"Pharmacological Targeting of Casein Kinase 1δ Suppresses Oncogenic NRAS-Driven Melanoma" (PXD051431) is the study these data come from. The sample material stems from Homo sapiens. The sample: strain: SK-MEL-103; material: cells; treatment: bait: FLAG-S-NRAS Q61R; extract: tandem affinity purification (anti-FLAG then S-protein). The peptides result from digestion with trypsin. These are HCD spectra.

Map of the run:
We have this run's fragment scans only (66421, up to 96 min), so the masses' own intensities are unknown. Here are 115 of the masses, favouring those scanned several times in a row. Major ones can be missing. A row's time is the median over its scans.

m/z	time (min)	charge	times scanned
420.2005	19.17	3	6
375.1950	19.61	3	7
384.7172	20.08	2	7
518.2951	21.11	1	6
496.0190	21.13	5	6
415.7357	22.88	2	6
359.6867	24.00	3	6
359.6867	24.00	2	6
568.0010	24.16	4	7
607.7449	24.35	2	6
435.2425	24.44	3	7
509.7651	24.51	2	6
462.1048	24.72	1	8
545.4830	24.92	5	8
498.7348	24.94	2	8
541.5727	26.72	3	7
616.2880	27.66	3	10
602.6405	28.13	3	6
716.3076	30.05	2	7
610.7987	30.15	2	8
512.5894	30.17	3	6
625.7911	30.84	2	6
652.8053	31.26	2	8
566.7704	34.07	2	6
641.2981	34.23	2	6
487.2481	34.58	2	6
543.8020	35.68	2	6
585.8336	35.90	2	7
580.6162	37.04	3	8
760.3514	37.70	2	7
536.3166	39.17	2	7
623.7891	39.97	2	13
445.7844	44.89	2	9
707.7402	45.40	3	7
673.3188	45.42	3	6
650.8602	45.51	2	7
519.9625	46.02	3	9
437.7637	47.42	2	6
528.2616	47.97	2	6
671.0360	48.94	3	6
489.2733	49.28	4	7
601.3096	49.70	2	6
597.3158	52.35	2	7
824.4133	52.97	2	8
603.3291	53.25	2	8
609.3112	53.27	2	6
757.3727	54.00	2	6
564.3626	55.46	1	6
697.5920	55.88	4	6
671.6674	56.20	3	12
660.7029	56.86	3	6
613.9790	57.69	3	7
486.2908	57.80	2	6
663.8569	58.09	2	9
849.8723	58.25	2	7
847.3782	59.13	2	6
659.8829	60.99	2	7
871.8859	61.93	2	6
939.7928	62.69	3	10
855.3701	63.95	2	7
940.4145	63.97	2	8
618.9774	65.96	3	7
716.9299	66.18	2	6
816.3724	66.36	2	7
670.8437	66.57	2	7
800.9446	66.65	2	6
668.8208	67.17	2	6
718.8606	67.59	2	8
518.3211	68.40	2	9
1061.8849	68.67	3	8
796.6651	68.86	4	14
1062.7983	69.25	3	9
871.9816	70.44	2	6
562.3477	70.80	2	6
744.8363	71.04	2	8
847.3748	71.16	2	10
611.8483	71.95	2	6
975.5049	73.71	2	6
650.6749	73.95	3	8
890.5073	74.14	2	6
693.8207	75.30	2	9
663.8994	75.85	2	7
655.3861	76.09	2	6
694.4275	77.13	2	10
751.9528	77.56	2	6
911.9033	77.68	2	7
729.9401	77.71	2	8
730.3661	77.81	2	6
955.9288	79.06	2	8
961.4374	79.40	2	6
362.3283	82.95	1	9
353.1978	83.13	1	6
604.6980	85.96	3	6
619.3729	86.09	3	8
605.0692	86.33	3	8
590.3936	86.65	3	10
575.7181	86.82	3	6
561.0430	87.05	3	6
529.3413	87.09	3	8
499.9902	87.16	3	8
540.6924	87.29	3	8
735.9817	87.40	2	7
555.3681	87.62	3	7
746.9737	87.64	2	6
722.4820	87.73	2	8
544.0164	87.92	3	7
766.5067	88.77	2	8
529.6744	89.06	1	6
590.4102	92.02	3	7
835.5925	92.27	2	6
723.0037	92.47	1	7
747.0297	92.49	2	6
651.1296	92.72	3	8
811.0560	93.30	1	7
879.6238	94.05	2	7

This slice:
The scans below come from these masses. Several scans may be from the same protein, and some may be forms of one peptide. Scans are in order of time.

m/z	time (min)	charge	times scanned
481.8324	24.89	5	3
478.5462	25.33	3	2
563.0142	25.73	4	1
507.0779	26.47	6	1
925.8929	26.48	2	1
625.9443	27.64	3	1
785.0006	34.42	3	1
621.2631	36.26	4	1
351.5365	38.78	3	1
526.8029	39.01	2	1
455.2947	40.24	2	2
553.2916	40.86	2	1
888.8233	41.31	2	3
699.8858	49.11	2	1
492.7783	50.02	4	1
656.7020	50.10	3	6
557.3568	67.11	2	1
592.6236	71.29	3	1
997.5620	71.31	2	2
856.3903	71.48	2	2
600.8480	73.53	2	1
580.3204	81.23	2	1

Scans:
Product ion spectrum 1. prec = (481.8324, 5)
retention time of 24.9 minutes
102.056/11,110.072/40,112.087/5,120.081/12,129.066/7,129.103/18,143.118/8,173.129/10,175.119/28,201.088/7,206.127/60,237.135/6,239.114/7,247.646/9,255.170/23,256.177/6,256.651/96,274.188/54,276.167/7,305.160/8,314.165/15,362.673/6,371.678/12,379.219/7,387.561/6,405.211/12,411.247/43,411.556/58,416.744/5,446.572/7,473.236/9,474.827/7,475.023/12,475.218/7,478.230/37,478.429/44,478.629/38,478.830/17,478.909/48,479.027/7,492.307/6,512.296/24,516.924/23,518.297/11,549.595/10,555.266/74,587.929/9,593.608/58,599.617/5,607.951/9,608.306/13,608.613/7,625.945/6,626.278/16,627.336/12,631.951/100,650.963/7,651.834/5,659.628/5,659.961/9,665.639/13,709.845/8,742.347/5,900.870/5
Matched peaks:
175.119 y1+ +R
274.188 y2+ +V
411.247 y3+ +H
206.127 y3++
512.296 y4+ +T
256.651 y4++
314.165 y5++ +D
742.347 y6+ +D
371.678 y6++
256.177 b2+ +RV
255.170 b4++ +PR
416.744 b7++ +PPE
411.556 b10+++ +RED
478.909 b12+++ +SD
516.924 b13+++ +N
555.266 b14+++ +D
593.608 b15+++ +D
631.951 b16+++ +D
665.639 b17+++ +T
247.646 y4-H2O++
305.160 y5-H2O++
362.673 y6-H2O++
492.307 b4-NH3+
651.834 b11-NH3++
478.230 p-H2O^5
478.429 p-NH3^5
237.135 int(HV)
239.114 int(TH)
102.056 imm E
110.072 imm H
112.087 imm R-NH3
478.629 p-NH3^5 M+1
478.830 p-NH3^5 M+2
479.027 p-NH3^5 M+3
Peptide matches:
- RVPRPPEREDSDNDDDTHVR | 0.99

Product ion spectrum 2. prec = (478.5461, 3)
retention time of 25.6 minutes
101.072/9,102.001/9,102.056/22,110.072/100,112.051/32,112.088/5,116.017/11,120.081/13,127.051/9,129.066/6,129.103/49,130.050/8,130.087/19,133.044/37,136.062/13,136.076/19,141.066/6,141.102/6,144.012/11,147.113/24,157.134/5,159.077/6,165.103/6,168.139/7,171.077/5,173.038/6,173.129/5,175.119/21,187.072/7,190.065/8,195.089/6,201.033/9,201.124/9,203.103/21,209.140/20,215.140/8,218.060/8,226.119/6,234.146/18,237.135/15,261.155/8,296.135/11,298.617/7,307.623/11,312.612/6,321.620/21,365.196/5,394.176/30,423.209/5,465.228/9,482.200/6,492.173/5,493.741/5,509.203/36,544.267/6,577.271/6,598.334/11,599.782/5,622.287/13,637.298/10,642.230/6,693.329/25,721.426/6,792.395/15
Matched peaks:
147.113 y1+ +K
234.146 y2+ +S
394.176 y3+ +C(+57.02)
509.203 y4+ +N(+0.98)
622.287 y5+ +I
693.329 y6+ +A
792.395 y7+ +V
465.228 y8++ +H
493.741 y9++ +G
544.267 y10++ +T
637.298 y12++ +GE
218.060 b2+ +C(+57.02)G
642.230 b6+
321.620 b6++
129.103 y1-H2O+
130.087 y1-NH3+
492.173 y4-NH3+
599.782 y11-H2O++
312.612 b6-H2O++
133.044 a1+
190.065 a2+
141.066 int(TG-H2O)
159.077 int(TG)
187.072 int(GE)
195.089 int(GH)
209.140 int(HV-CO)
237.135 int(HV)
296.135 int(TGH)
365.196 int(GHVA)
102.056 imm E
110.072 imm H
Peptide matches:
- C(+57.02)GETGHVAIN(+0.98)C(+57.02)SK | 0.99

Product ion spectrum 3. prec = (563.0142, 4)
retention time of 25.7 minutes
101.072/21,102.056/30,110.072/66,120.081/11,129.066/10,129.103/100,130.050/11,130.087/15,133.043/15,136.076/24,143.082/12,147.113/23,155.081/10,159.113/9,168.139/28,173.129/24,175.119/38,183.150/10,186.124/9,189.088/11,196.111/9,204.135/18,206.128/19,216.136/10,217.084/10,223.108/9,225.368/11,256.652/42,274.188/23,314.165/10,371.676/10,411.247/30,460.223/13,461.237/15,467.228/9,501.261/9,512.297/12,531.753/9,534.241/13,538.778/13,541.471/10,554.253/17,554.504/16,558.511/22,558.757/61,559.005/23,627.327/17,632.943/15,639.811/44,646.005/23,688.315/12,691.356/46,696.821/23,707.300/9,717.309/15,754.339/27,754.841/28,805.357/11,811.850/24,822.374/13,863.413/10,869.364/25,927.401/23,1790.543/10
Relative to scan 1, the neutral mass is about 156.10 Da lighter. Recurring here: that scan's y1+, y2+, y3+, y3++, y4+, y4++, y5++ and y6++.
Matched peaks:
175.119 y1+ +R
274.188 y2+ +V
411.247 y3+ +H
206.128 y3++
512.297 y4+ +T
256.652 y4++
627.327 y5+ +D
314.165 y5++
371.676 y6++ +D
632.943 y16+++
717.309 y18+++ +PR
538.778 b9++
639.811 b11++ +SD
696.821 b12++ +N
754.339 b13++ +D
811.850 b14++ +D
869.364 b15++ +D
688.315 b12-NH3++
558.511 p-H2O++++
558.757 p-NH3++++
189.088 int(DT-CO)
217.084 int(DT)
102.056 imm E
110.072 imm H
559.005 p-NH3++++ M+1
754.841 b13++ M+1
Peptide matches:
- VPRPPEREDSDNDDDTHVR | 0.99

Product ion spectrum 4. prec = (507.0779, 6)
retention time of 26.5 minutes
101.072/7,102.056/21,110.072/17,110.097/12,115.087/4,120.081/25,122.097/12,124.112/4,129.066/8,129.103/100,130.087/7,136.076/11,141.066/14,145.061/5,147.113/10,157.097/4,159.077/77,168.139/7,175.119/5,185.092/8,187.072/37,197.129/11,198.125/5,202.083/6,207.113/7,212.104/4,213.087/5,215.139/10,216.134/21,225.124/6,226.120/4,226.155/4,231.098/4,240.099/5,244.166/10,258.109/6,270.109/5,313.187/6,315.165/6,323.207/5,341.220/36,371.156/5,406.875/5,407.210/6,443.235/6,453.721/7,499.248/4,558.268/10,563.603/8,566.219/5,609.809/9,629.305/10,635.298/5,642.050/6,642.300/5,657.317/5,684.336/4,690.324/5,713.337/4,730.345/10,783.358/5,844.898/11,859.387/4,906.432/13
Matched peaks:
147.113 y1+ +K
244.166 y2+ +P
341.220 y3+ +P
906.432 y8+
453.721 y8++
609.809 y11++ +PSK
406.875 y11+++
844.898 y17++
563.603 y17+++
684.336 y20+++ +FSK
713.337 y21+++ +S
187.072 b2+ +DA
258.109 b3+ +A
657.317 b7+
129.103 y1-H2O+
130.087 y1-NH3+
226.155 y2-H2O+
323.207 y3-H2O+
240.099 b3-H2O+
159.077 a2+
145.061 int(SG)
157.097 int(PS-CO)
185.092 int(PS)
198.125 int(SK-H2O)
202.083 int(GGS)
216.134 int(SK)
270.109 int(PGD)
313.187 int(SKP)
371.156 int(PSGE)
566.219 int(PSDHE)
102.056 imm E
110.072 imm H
120.081 imm F
407.210 y11+++ M+1
Peptide matches:
- DAASKPSGEGSFSKPGDGGSPSKPSDHEPPK | 0.90

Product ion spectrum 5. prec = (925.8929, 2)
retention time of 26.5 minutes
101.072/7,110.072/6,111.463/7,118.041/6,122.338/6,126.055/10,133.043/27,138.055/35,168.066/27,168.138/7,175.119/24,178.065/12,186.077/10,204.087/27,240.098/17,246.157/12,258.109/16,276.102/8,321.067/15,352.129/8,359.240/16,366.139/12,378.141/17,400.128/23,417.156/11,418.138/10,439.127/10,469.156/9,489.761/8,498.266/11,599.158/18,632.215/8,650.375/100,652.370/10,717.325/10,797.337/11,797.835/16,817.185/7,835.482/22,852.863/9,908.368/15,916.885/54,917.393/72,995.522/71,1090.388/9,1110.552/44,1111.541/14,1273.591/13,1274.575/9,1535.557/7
Matched peaks:
175.119 y1+ +R
246.157 y2+ +A
359.240 y3+ +L
650.375 y6+ +PGH
835.482 y8+ +GK
995.522 y9+ +C(+57.02)
498.266 y9++
1110.552 y10+ +N(+0.98)
717.325 y12++ +C(+57.02)Y
797.337 y13++ +C(+57.02)
258.109 b2+ +EQ
418.138 b3+ +C(+57.02)
852.863 y14-NH3++
240.098 b2-H2O+
400.128 b3-H2O+
916.885 p-H2O++
321.067 int(C(+57.02)C(+57.02))
439.127 int(C(+57.02)YN(+0.98))
599.158 int(C(+57.02)C(+57.02)YN(+0.98))
101.072 imm Q
110.072 imm H
133.043 imm C(cam)
797.835 y13++ M+1
917.393 p-H2O++ M+1
Peptide matches:
- EQC(+57.02)C(+57.02)YN(+0.98)C(+57.02)GKPGHLAR | 0.99

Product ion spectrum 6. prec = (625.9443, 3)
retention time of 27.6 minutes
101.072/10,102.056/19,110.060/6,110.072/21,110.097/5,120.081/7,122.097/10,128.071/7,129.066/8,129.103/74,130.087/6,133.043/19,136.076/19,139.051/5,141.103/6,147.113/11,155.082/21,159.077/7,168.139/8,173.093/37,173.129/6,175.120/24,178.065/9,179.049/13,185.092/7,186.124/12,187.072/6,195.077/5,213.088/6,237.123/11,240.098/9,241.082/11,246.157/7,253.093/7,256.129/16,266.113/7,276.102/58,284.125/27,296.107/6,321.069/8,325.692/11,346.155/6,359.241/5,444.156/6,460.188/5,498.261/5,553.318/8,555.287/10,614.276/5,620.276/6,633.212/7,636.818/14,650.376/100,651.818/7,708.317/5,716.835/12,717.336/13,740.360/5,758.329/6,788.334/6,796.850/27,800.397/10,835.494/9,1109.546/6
Relative to scan 5, the neutral mass is about 25.04 Da heavier. Shared peaks include scan 5's y1+, y2+, y3+, y6+, y8+ and y9++.
Matched peaks:
175.120 y1+ +R
246.157 y2+ +A
359.241 y3+ +L
553.318 y5+ +GH
650.376 y6+ +P
325.692 y6++
835.494 y8+ +GK
498.261 y9++ +C(+57.02)
555.287 y10++ +N
636.818 y11++ +Y
716.835 y12++ +C(+57.02)
796.850 y13++ +C(+57.02)
284.125 b2+ +(+26.02)-EQ
444.156 b3+ +C(+57.02)
708.317 y12-NH3++
788.334 y13-NH3++
266.113 b2-H2O+
128.071 a1+
256.129 a2+
155.082 int(PG)
186.124 int(GK)
321.069 int(C(+57.02)C(+57.02))
346.155 int(C(+57.02)GK)
101.072 imm Q
102.056 imm E
110.072 imm H
133.043 imm C(cam)
136.076 imm Y
717.336 y12++ M+1
Peptide matches:
- (+26.02)-EQC(+57.02)C(+57.02)YNC(+57.02)GKPGHLAR | 0.85

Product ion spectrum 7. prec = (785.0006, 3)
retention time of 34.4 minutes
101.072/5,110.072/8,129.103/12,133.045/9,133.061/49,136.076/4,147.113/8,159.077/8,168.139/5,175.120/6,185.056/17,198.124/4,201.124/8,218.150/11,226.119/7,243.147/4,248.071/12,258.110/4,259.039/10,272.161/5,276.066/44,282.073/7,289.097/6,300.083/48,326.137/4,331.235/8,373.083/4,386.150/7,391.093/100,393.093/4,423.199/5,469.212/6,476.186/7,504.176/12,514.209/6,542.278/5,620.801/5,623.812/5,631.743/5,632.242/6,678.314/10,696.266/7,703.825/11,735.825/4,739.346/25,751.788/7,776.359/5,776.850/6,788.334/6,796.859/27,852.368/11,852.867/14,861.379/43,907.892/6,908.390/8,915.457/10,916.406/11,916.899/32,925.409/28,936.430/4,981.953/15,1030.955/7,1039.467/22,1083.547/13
Matched peaks:
147.113 y1+ +K
218.150 y2+ +A
331.235 y3+ +I
1083.547 y10+
542.278 y10++
623.812 y11++ +Y
703.825 y12++ +C(+57.02)
739.346 y13++ +A
796.859 y14++ +D
861.379 y15++ +E
925.409 y16++ +Q
981.953 y17++ +L
1039.467 y18++ +D
276.066 b2+ +DC(+57.02)
391.093 b3+ +D
504.176 b4+ +L
632.242 b5+ +Q
129.103 y1-H2O+
201.124 y2-NH3+
852.368 y15-H2O++
852.867 y15-NH3++
916.406 y16-H2O++
916.899 y16-NH3++
1030.955 y18-NH3++
373.083 b3-H2O+
248.071 a2+
476.186 a4+
258.110 int(QE)
101.072 imm Q
110.072 imm H
133.045 imm C(cam)
136.076 imm Y
Peptide matches:
- DC(+57.02)DLQEDAC(+57.02)YNC(+57.02)GR(+14.02)GGHIAK | 0.80

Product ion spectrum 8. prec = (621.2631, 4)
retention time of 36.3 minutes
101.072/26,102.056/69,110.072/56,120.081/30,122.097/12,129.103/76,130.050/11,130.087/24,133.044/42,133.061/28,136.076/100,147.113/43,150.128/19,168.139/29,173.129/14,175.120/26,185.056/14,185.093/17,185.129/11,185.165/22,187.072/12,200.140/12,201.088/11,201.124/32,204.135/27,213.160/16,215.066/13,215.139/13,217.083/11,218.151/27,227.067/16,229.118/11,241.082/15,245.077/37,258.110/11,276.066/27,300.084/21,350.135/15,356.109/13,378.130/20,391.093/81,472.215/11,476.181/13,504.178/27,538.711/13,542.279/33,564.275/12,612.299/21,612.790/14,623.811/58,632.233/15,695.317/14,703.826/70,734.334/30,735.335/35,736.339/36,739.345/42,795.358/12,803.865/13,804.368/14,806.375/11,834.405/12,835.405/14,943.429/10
Matched peaks:
147.113 y1+ +K
218.151 y2+ +A
542.279 y10++
623.811 y11++ +Y
703.826 y12++ +C(+57.02)
739.345 y13++ +A
803.865 y14++ +E
276.066 b2+ +DC(+57.02)
391.093 b3+ +D
504.178 b4+ +L
632.233 b5+ +Q
129.103 y1-H2O+
130.087 y1-NH3+
200.140 y2-H2O+
201.124 y2-NH3+
695.317 y12-NH3++
795.358 y14-NH3++
476.181 a4+
185.129 int(IA)
201.088 int(EA)
217.083 int(ED-CO)
227.067 int(ED-H2O)
229.118 int(DL)
245.077 int(ED)
258.110 int(QE)
101.072 imm Q
102.056 imm E
110.072 imm H
133.044 imm C(cam)
136.076 imm Y
804.368 y14++ M+1
Peptide matches:
- DC(+57.02)DLQEDEAC(+57.02)YNC(+57.02)GR(+14.02)GGHIAK | 0.80

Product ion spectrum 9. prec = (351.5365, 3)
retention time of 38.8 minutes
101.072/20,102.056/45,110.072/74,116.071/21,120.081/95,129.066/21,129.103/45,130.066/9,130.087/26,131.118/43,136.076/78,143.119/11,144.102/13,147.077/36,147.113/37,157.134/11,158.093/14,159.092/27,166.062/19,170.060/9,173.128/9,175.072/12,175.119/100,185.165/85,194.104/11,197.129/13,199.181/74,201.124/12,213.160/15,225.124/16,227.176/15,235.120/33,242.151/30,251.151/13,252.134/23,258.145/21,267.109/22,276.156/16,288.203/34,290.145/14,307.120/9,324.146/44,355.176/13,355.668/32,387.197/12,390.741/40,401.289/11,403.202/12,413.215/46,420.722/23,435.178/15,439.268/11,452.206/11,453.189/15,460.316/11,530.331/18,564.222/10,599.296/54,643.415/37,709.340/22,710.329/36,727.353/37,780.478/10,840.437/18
Matched peaks:
147.113 y1+ +K
276.156 y2+ +E
413.215 y3+ +H
599.296 y4+ +W
727.353 y5+ +Q
840.437 y6+ +L
420.722 y6++
213.160 b2+ +VL
129.103 y1-H2O+
130.087 y1-NH3+
258.145 y2-H2O+
709.340 y5-H2O+
710.329 y5-NH3+
355.176 y5-H2O++
355.668 y5-NH3++
185.165 a2+
435.178 int(WHE-H2O)
452.206 int(QWH)
453.189 int(WHE)
101.072 imm Q
102.056 imm E
110.072 imm H
159.092 imm W
Peptide matches:
- VLLQWHEK | 0.99

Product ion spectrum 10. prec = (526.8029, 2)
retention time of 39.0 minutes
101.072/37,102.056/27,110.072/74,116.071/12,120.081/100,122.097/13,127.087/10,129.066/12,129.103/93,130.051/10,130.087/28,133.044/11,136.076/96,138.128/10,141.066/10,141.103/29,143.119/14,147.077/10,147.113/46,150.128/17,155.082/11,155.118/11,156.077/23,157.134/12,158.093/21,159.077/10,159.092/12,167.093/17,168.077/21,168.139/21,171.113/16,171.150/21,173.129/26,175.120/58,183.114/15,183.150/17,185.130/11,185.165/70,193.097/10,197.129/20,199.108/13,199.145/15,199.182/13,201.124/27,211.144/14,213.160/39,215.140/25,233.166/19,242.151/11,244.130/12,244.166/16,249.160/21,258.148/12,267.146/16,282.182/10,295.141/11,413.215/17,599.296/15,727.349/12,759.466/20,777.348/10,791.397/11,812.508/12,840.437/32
Same neutral mass as scan 9, in a different charge state and at about the same time. Shared peaks include that scan's b2+, y1+, y3+, y4+, y5+ and y6+.
Matched peaks:
147.113 y1+ +K
413.215 y3+ +HE
599.296 y4+ +W
727.349 y5+ +Q
840.437 y6+ +L
213.160 b2+ +VL
129.103 y1-H2O+
130.087 y1-NH3+
258.148 y2-H2O+
185.165 a2+
101.072 imm Q
102.056 imm E
110.072 imm H
159.092 imm W
Peptide matches:
- VLLQWHEK | 0.99

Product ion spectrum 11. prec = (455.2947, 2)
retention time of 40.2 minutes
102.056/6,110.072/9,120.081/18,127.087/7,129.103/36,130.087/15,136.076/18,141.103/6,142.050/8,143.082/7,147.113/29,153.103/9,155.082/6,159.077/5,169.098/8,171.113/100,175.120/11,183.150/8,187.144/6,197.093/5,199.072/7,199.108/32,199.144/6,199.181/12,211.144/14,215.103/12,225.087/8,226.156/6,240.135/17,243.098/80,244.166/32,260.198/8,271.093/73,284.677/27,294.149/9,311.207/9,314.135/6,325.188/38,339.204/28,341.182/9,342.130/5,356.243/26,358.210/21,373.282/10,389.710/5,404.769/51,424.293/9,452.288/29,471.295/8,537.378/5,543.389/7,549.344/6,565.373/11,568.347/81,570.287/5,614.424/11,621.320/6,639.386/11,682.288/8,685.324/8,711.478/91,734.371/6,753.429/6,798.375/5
Matched peaks: none
Peptide matches: not identified

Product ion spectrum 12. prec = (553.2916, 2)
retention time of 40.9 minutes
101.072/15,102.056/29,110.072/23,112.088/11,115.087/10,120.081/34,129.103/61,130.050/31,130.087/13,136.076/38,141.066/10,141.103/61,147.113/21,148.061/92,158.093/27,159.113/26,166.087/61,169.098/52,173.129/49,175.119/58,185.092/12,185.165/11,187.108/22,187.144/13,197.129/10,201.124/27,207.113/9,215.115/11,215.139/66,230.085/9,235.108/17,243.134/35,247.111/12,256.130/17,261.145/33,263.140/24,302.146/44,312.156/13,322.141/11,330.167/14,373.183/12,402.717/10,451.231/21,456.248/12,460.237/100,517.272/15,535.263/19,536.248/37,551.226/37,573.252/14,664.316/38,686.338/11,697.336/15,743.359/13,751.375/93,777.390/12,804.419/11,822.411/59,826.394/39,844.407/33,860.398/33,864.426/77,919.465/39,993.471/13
Matched peaks:
175.119 y1+ +R
517.272 y4+ +ENV
751.375 y6+ +SF
822.411 y7+ +A
919.465 y8+ +P
460.237 y8++
187.108 b2+ +VS
158.093 y1-NH3+
451.231 y8-H2O++
169.098 b2-H2O+
159.113 a2+
256.130 int(SPA)
102.056 imm E
112.088 imm R-NH3
120.081 imm F
Peptide matches:
- VSPASFENVR | 0.99

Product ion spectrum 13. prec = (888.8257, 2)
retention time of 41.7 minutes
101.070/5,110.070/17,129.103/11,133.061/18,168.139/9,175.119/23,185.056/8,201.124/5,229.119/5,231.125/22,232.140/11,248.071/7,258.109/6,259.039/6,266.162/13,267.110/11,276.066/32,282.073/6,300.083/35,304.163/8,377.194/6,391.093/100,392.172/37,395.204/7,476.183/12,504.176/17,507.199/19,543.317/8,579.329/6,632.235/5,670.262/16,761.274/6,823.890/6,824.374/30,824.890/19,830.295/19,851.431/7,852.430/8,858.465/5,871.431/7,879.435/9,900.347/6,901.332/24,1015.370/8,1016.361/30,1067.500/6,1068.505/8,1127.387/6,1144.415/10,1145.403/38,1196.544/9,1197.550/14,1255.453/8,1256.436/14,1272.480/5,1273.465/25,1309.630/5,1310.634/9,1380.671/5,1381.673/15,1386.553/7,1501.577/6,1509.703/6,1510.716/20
Matched peaks:
175.119 y1+ +R
232.140 y2+ +G
392.172 y3+ +C(+57.02)
507.199 y4+ +N(+0.98)
670.262 y5+ +Y
830.295 y6+ +C(+57.02)
901.332 y7+ +A
1016.361 y8+ +D
1145.403 y9+ +E
1273.465 y10+ +Q
1386.553 y11+ +L
1501.577 y12+ +D
276.066 b2+ +DC(+57.02)
391.093 b3+ +D
504.176 b4+ +L
632.235 b5+ +Q
761.274 b6+ +E
1127.387 y9-H2O+
1255.453 y10-H2O+
1256.436 y10-NH3+
248.071 a2+
476.183 a4+
201.124 int(DL-CO)
229.119 int(DL)
258.109 int(QE)
101.070 imm Q
Peptide matches:
- DC(+57.02)DLQEDAC(+57.02)YN(+0.98)C(+57.02)GR | 0.99

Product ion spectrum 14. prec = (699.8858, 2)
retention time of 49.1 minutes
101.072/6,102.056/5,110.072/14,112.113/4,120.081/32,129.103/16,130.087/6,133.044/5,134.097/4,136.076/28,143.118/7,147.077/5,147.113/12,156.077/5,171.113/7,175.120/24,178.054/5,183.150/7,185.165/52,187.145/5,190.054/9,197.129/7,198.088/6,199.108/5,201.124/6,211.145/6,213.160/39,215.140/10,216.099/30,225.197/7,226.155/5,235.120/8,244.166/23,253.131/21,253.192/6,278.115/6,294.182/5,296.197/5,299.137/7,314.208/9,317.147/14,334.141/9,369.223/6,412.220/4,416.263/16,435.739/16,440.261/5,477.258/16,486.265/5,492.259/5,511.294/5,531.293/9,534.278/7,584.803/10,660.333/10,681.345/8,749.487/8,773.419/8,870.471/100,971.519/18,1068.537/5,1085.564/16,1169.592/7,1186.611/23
Matched peaks:
175.120 y1+ +R
416.263 y3+ +QL
531.293 y4+ +D
660.333 y5+ +E
773.419 y6+ +L
870.471 y7+ +P
435.739 y7++
971.519 y8+ +T
486.265 y8++
1085.564 y9+ +N
1186.611 y10+ +T
213.160 b2+ +VL
314.208 b3+ +T
477.258 y8-H2O++
1068.537 y9-NH3+
534.278 y9-H2O++
1169.592 y10-NH3+
584.803 y10-H2O++
296.197 b3-H2O+
511.294 b5-H2O+
185.165 a2+
171.113 int(TP-CO)
183.150 int(PL-CO)
187.145 int(LT-CO)
197.129 int(LT-H2O)
198.088 int(TN-H2O)
199.108 int(TP)
211.145 int(PL)
215.140 int(LT)
216.099 int(TN)
299.137 int(TNT-H2O)
317.147 int(TNT)
101.072 imm Q
102.056 imm E
Peptide matches:
- VLTNTPLEDQLR | 0.99

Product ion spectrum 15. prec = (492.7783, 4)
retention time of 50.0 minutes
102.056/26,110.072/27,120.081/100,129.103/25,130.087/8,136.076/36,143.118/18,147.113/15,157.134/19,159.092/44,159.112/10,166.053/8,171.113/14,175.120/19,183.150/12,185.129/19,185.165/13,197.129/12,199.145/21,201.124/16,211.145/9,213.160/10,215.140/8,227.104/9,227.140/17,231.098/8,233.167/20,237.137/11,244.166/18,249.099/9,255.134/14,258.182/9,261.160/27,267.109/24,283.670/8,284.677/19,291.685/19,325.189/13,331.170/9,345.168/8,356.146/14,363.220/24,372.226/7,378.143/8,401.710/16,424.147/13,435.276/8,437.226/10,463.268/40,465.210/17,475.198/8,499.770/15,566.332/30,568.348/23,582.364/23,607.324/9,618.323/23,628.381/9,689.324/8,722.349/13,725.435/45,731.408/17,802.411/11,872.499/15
Matched peaks:
147.113 y1+ +K
244.166 y2+ +P
568.348 y5+ +PLN
284.677 y5++
171.113 b2+ +VA
437.226 b8++
129.103 y1-H2O+
130.087 y1-NH3+
227.140 y2-NH3+
143.118 a2+
102.056 imm E
110.072 imm H
Peptide matches:
- VAPEEHPILLTEAPLNPK | 0.90

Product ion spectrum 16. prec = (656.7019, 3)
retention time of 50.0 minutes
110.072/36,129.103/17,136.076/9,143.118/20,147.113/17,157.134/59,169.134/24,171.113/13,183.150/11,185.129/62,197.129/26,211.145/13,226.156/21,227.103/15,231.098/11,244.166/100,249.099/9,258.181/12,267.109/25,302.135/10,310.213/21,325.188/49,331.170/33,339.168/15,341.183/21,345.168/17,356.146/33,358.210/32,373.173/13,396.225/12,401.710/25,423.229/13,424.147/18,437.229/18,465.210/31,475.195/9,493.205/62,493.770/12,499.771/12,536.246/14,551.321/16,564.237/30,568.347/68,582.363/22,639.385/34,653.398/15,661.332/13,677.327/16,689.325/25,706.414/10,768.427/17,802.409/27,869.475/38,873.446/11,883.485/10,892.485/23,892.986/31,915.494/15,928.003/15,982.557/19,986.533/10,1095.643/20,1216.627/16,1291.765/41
The same neutral mass as scan 15, at another charge and at about the same time. The peaks in common include scan 15's b2+, b8++, y1+, y2+ and y5+.
Matched peaks:
147.113 y1+ +K
244.166 y2+ +P
358.210 y3+ +N
568.347 y5+ +PL
639.385 y6+ +A
768.427 y7+ +E
869.475 y8+ +T
982.557 y9+ +L
1095.643 y10+ +L
653.398 y12++ +PI
171.113 b2+ +VA
873.446 b8+
437.229 b8++
986.533 b9+ +L
493.770 b9++
129.103 y1-H2O+
226.156 y2-H2O+
341.183 y3-NH3+
551.321 y5-NH3+
143.118 a2+
302.135 int(TEA)
325.188 int(PLN)
356.146 int(PEE)
396.225 int(APLN)
493.205 int(PEEH)
110.072 imm H
Peptide matches:
- VAPEEHPILLTEAPLNPK | 0.99

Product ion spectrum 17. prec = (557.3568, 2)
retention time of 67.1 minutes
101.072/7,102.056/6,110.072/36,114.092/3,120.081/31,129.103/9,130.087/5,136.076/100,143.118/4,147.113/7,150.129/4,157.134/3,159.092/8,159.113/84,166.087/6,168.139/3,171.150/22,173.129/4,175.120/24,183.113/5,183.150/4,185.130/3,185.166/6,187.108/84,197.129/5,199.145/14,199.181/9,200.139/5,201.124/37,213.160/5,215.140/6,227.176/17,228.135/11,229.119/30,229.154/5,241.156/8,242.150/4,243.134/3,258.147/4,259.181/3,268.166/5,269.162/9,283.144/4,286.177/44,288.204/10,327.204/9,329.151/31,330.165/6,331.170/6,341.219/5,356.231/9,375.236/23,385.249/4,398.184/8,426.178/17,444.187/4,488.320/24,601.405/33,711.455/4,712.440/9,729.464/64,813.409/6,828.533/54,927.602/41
Matched peaks:
175.120 y1+ +R
288.204 y2+ +I
375.236 y3+ +S
488.320 y4+ +L
601.405 y5+ +L
729.464 y6+ +Q
828.533 y7+ +V
927.602 y8+ +V
187.108 b2+ +SV
286.177 b3+ +V
385.249 b4+ +V
711.455 y6-H2O+
712.440 y6-NH3+
356.231 y6-H2O++
268.166 b3-H2O+
159.113 a2+
171.150 int(VV-CO)
173.129 int(LS-CO)
183.113 int(LS-H2O)
199.145 int(VV)
199.181 int(LL-CO)
200.139 int(VQ-CO)
201.124 int(LS)
227.176 int(LL)
228.135 int(VQ)
242.150 int(QL)
327.204 int(VVQ)
341.219 int(VQL)
101.072 imm Q
Peptide matches:
- SVVVQLLSIR | 0.99

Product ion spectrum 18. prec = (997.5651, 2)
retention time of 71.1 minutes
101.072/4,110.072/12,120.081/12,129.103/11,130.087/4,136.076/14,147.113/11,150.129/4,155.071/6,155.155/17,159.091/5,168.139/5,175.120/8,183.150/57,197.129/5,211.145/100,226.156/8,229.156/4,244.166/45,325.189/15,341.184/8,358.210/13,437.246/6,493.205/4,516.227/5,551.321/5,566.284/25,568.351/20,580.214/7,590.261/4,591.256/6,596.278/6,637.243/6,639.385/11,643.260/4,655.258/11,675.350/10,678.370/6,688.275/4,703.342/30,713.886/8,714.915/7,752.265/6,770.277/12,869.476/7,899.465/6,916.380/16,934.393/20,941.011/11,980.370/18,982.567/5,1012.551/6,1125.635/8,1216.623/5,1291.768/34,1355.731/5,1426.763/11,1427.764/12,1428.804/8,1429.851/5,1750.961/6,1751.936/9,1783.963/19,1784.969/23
Against scan 15, the neutral mass is about 26.03 Da heavier. Recurring here: that scan's y1+, y2+ and y5+.
Matched peaks:
147.113 y1+ +K
244.166 y2+ +P
358.210 y3+ +N
568.351 y5+ +PL
639.385 y6+ +A
869.476 y8+ +TE
982.567 y9+ +L
197.129 b2+ +(+26.02)-VA
899.465 b8+
1012.551 b9+ +L
1125.635 b10+ +L
1355.731 b12+ +TE
678.370 b12++
1426.763 b13+ +A
713.886 b13++
129.103 y1-H2O+
130.087 y1-NH3+
226.156 y2-H2O+
341.184 y3-NH3+
551.321 y5-NH3+
325.189 int(PLN)
493.205 int(PEEH)
590.261 int(PEEHP)
703.342 int(PEEHPI)
110.072 imm H
1427.764 b13+ M+1
Peptide matches:
- (+26.02)-VAPEEHPILLTEAPLNPK | 0.70

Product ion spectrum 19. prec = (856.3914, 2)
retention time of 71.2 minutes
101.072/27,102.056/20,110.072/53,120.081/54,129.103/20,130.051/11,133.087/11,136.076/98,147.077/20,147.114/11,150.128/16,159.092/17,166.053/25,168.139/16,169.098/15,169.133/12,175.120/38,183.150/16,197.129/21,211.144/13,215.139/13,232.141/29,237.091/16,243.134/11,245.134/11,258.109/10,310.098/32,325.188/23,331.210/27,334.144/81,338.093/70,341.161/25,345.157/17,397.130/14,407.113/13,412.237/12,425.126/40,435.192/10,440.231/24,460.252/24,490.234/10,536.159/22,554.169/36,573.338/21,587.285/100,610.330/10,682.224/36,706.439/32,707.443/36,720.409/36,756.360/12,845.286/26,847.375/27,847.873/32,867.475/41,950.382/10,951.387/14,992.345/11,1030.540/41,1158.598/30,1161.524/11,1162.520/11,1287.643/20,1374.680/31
Matched peaks:
175.120 y1+ +R
232.141 y2+ +G
331.210 y3+ +V
460.252 y4+ +E
573.338 y5+ +L
720.409 y6+ +F
867.475 y7+ +F
1030.540 y8+ +Y
1158.598 y9+ +Q
1287.643 y10+ +E
1374.680 y11+ +S
338.093 b3+ +C(+39.99)GH
425.126 b4+ +S
554.169 b5+ +E
682.224 b6+ +Q
845.286 b7+ +Y
407.113 b4-H2O+
536.159 b5-H2O+
310.098 a3+
397.130 a4+
847.375 p-H2O++
847.873 p-NH3++
215.139 int(LE-CO)
243.134 int(LE)
258.109 int(EQ)
101.072 imm Q
102.056 imm E
110.072 imm H
120.081 imm F
136.076 imm Y
Peptide matches:
- C(+39.99)GHSEQYFFLEVGR | 0.40

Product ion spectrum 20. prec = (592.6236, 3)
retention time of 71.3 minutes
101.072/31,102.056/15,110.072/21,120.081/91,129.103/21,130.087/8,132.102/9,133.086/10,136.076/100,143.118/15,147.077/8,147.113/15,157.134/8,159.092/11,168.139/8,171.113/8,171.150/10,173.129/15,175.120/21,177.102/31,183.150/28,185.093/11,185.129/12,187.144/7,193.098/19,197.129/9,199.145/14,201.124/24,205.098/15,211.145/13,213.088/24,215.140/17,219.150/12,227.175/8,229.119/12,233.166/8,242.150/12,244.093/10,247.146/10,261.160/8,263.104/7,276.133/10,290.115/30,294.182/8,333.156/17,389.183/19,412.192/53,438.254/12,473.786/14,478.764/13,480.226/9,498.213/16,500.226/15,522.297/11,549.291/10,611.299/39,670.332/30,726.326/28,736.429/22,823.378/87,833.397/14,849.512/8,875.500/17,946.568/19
Matched peaks:
175.120 y1+ +R
498.213 y3+ +C(+57.02)Y
611.299 y4+ +I
726.326 y5+ +D
823.378 y6+ +P
412.192 y6++
205.098 b2+ +GF
333.156 b3+ +Q
480.226 b4+ +F
177.102 a2+
173.129 int(SL-CO)
183.150 int(LP-CO)
185.093 int(PD-CO)
201.124 int(SL)
211.145 int(LP)
213.088 int(PD)
219.150 int(FV-CO)
229.119 int(DI)
247.146 int(FV)
276.133 int(FQ)
101.072 imm Q
120.081 imm F
136.076 imm Y
Peptide matches:
- GFQFVSSSLPDIC(+57.02)YR | 0.99

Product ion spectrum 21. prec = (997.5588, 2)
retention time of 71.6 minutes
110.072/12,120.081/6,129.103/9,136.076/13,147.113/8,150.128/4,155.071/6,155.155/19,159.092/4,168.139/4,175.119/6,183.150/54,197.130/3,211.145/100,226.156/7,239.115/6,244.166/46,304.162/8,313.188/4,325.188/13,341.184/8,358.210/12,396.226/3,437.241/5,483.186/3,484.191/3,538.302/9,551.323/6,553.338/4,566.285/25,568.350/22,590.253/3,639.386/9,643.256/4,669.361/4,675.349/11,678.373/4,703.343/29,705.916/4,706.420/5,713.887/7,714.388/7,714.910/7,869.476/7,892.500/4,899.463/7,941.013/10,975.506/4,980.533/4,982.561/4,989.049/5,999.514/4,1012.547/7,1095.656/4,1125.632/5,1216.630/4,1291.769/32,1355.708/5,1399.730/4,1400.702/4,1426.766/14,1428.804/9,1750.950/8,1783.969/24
Against scan 15, this peptide measures about 26.02 Da heavier. The peaks in common include scan 15's y1+, y2+ and y5+. Moved by the same mass: that scan's b2+ to 197.130.
Matched peaks:
147.113 y1+ +K
244.166 y2+ +P
358.210 y3+ +N
568.350 y5+ +PL
639.386 y6+ +A
869.476 y8+ +TE
982.561 y9+ +L
1095.656 y10+ +L
197.130 b2+ +(+26.02)-VA
899.463 b8+
1012.547 b9+ +L
1125.632 b10+ +L
678.373 b12++ +TE
1426.766 b13+ +A
713.887 b13++
1750.950 b16+ +PLN
129.103 y1-H2O+
226.156 y2-H2O+
341.184 y3-NH3+
551.323 y5-NH3+
669.361 b12-H2O++
989.049 p-NH3++
325.188 int(PLN)
396.226 int(APLN)
703.343 int(PEEHPI)
110.072 imm H
714.388 b13++ M+1
Peptide matches:
- (+26.02)-VAPEEHPILLTEAPLNPK | 0.85

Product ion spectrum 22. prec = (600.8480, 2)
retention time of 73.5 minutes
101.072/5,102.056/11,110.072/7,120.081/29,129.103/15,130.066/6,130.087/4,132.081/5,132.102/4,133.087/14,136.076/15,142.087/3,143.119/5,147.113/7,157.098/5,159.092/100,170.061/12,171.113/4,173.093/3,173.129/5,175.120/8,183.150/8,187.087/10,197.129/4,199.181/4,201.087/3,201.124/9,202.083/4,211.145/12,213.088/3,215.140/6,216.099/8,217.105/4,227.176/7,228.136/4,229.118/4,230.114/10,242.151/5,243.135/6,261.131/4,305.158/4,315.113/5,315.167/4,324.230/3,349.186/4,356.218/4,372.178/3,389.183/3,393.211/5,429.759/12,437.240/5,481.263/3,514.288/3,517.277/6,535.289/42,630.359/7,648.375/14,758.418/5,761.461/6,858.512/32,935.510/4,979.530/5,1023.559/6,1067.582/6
Matched peaks:
147.113 y1+ +K
535.289 y5+
648.375 y6+ +L
761.461 y7+ +L
858.512 y8+ +P
429.759 y8++
157.098 b2+ +GV
130.087 y1-NH3+
517.277 y5-H2O+
630.359 y6-H2O+
514.288 y9-NH3++
129.103 a2+
183.150 int(PL-CO)
199.181 int(LL-CO)
211.145 int(PL)
227.176 int(LL)
324.230 int(PLL)
389.183 int(PGSF)
120.081 imm F
159.092 imm W
Peptide matches:
- GVWPLLPGSFK | 0.99

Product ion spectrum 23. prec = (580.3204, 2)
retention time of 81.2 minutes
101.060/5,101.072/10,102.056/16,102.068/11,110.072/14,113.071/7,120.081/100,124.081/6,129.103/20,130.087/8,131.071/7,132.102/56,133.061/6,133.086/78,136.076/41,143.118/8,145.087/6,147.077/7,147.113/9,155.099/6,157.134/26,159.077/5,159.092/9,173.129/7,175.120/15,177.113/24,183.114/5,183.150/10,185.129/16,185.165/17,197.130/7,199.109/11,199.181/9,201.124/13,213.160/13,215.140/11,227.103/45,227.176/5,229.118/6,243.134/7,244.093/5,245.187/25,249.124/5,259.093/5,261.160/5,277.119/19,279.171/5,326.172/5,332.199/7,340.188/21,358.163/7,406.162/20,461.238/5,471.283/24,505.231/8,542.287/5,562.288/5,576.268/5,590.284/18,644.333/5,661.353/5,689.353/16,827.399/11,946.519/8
Matched peaks:
132.102 y1+ +L
245.187 y2+ +L
471.283 y4+ +PE
185.129 b2+ +AL
332.199 b3+ +F
461.238 b4+ +E
590.284 b5+ +E
689.353 b6+ +V
227.176 y2-H2O+
157.134 a2+
562.288 a5+
326.172 int(EVP)
340.188 int(PEL)
358.163 int(EEV)
406.162 int(FEE)
505.231 int(FEEV)
102.056 imm E
120.081 imm F
Peptide matches:
- ALFEEVPELL | 0.99

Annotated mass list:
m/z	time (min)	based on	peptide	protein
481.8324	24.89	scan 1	RVPRPPEREDSDNDDDTHVR	IRS4
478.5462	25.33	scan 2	C(+57.02)GETGHVAIN(+0.98)C(+57.02)SK	CNBP
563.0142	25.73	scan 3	VPRPPEREDSDNDDDTHVR	IRS4
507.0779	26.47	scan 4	DAASKPSGEGSFSKPGDGGSPSKPSDHEPPK	IRS4
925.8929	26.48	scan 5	EQC(+57.02)C(+57.02)YN(+0.98)C(+57.02)GKPGHLAR	CNBP
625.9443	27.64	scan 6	(+26.02)-EQC(+57.02)C(+57.02)YNC(+57.02)GKPGHLAR	CNBP
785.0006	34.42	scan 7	DC(+57.02)DLQEDAC(+57.02)YNC(+57.02)GR(+14.02)GGHIAK (uncertain)	CNBP, if the peptide is right
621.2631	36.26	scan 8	DC(+57.02)DLQEDEAC(+57.02)YNC(+57.02)GR(+14.02)GGHIAK (uncertain)	a variant or close relative of CNBP, if the peptide is right
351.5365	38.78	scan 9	VLLQWHEK	ARPC5L
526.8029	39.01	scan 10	VLLQWHEK	ARPC5L
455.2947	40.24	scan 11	unknown	-
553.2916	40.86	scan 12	VSPASFENVR	RAC1 (or a close relative)
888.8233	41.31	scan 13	DC(+57.02)DLQEDAC(+57.02)YN(+0.98)C(+57.02)GR	CNBP
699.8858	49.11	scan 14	VLTNTPLEDQLR	UBA1
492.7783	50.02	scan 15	VAPEEHPILLTEAPLNPK	POTEE (or a close relative)
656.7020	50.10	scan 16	VAPEEHPILLTEAPLNPK	POTEE (or a close relative)
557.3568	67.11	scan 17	SVVVQLLSIR	IRS4
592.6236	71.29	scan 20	GFQFVSSSLPDIC(+57.02)YR	CNBP
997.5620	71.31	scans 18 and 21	(+26.02)-VAPEEHPILLTEAPLNPK	POTEE (or a close relative)
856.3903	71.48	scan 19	C(+39.99)GHSEQYFFLEVGR (only a guess)	IRS4, if the peptide is right
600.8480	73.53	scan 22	GVWPLLPGSFK	F5
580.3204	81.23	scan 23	ALFEEVPELL	ATIC

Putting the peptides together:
- Scans 1, 3, 4 and 17: 4 peptides of Insulin receptor substrate 4 (IRS4, O14654). These scans cover residues 274-283, 853-883 and 1221-1240 of its 1257 residues. Scan 19 may belong here too.
- Scans 2, 5, 6, 13 and 20: 4 peptides of CCHC-type zinc finger nucleic acid binding protein (CNBP, P62633). These scans cover residues 42-56, 66-79, 95-109 and 140-152 of its 177 residues. Scans 7 and 8 may belong here too.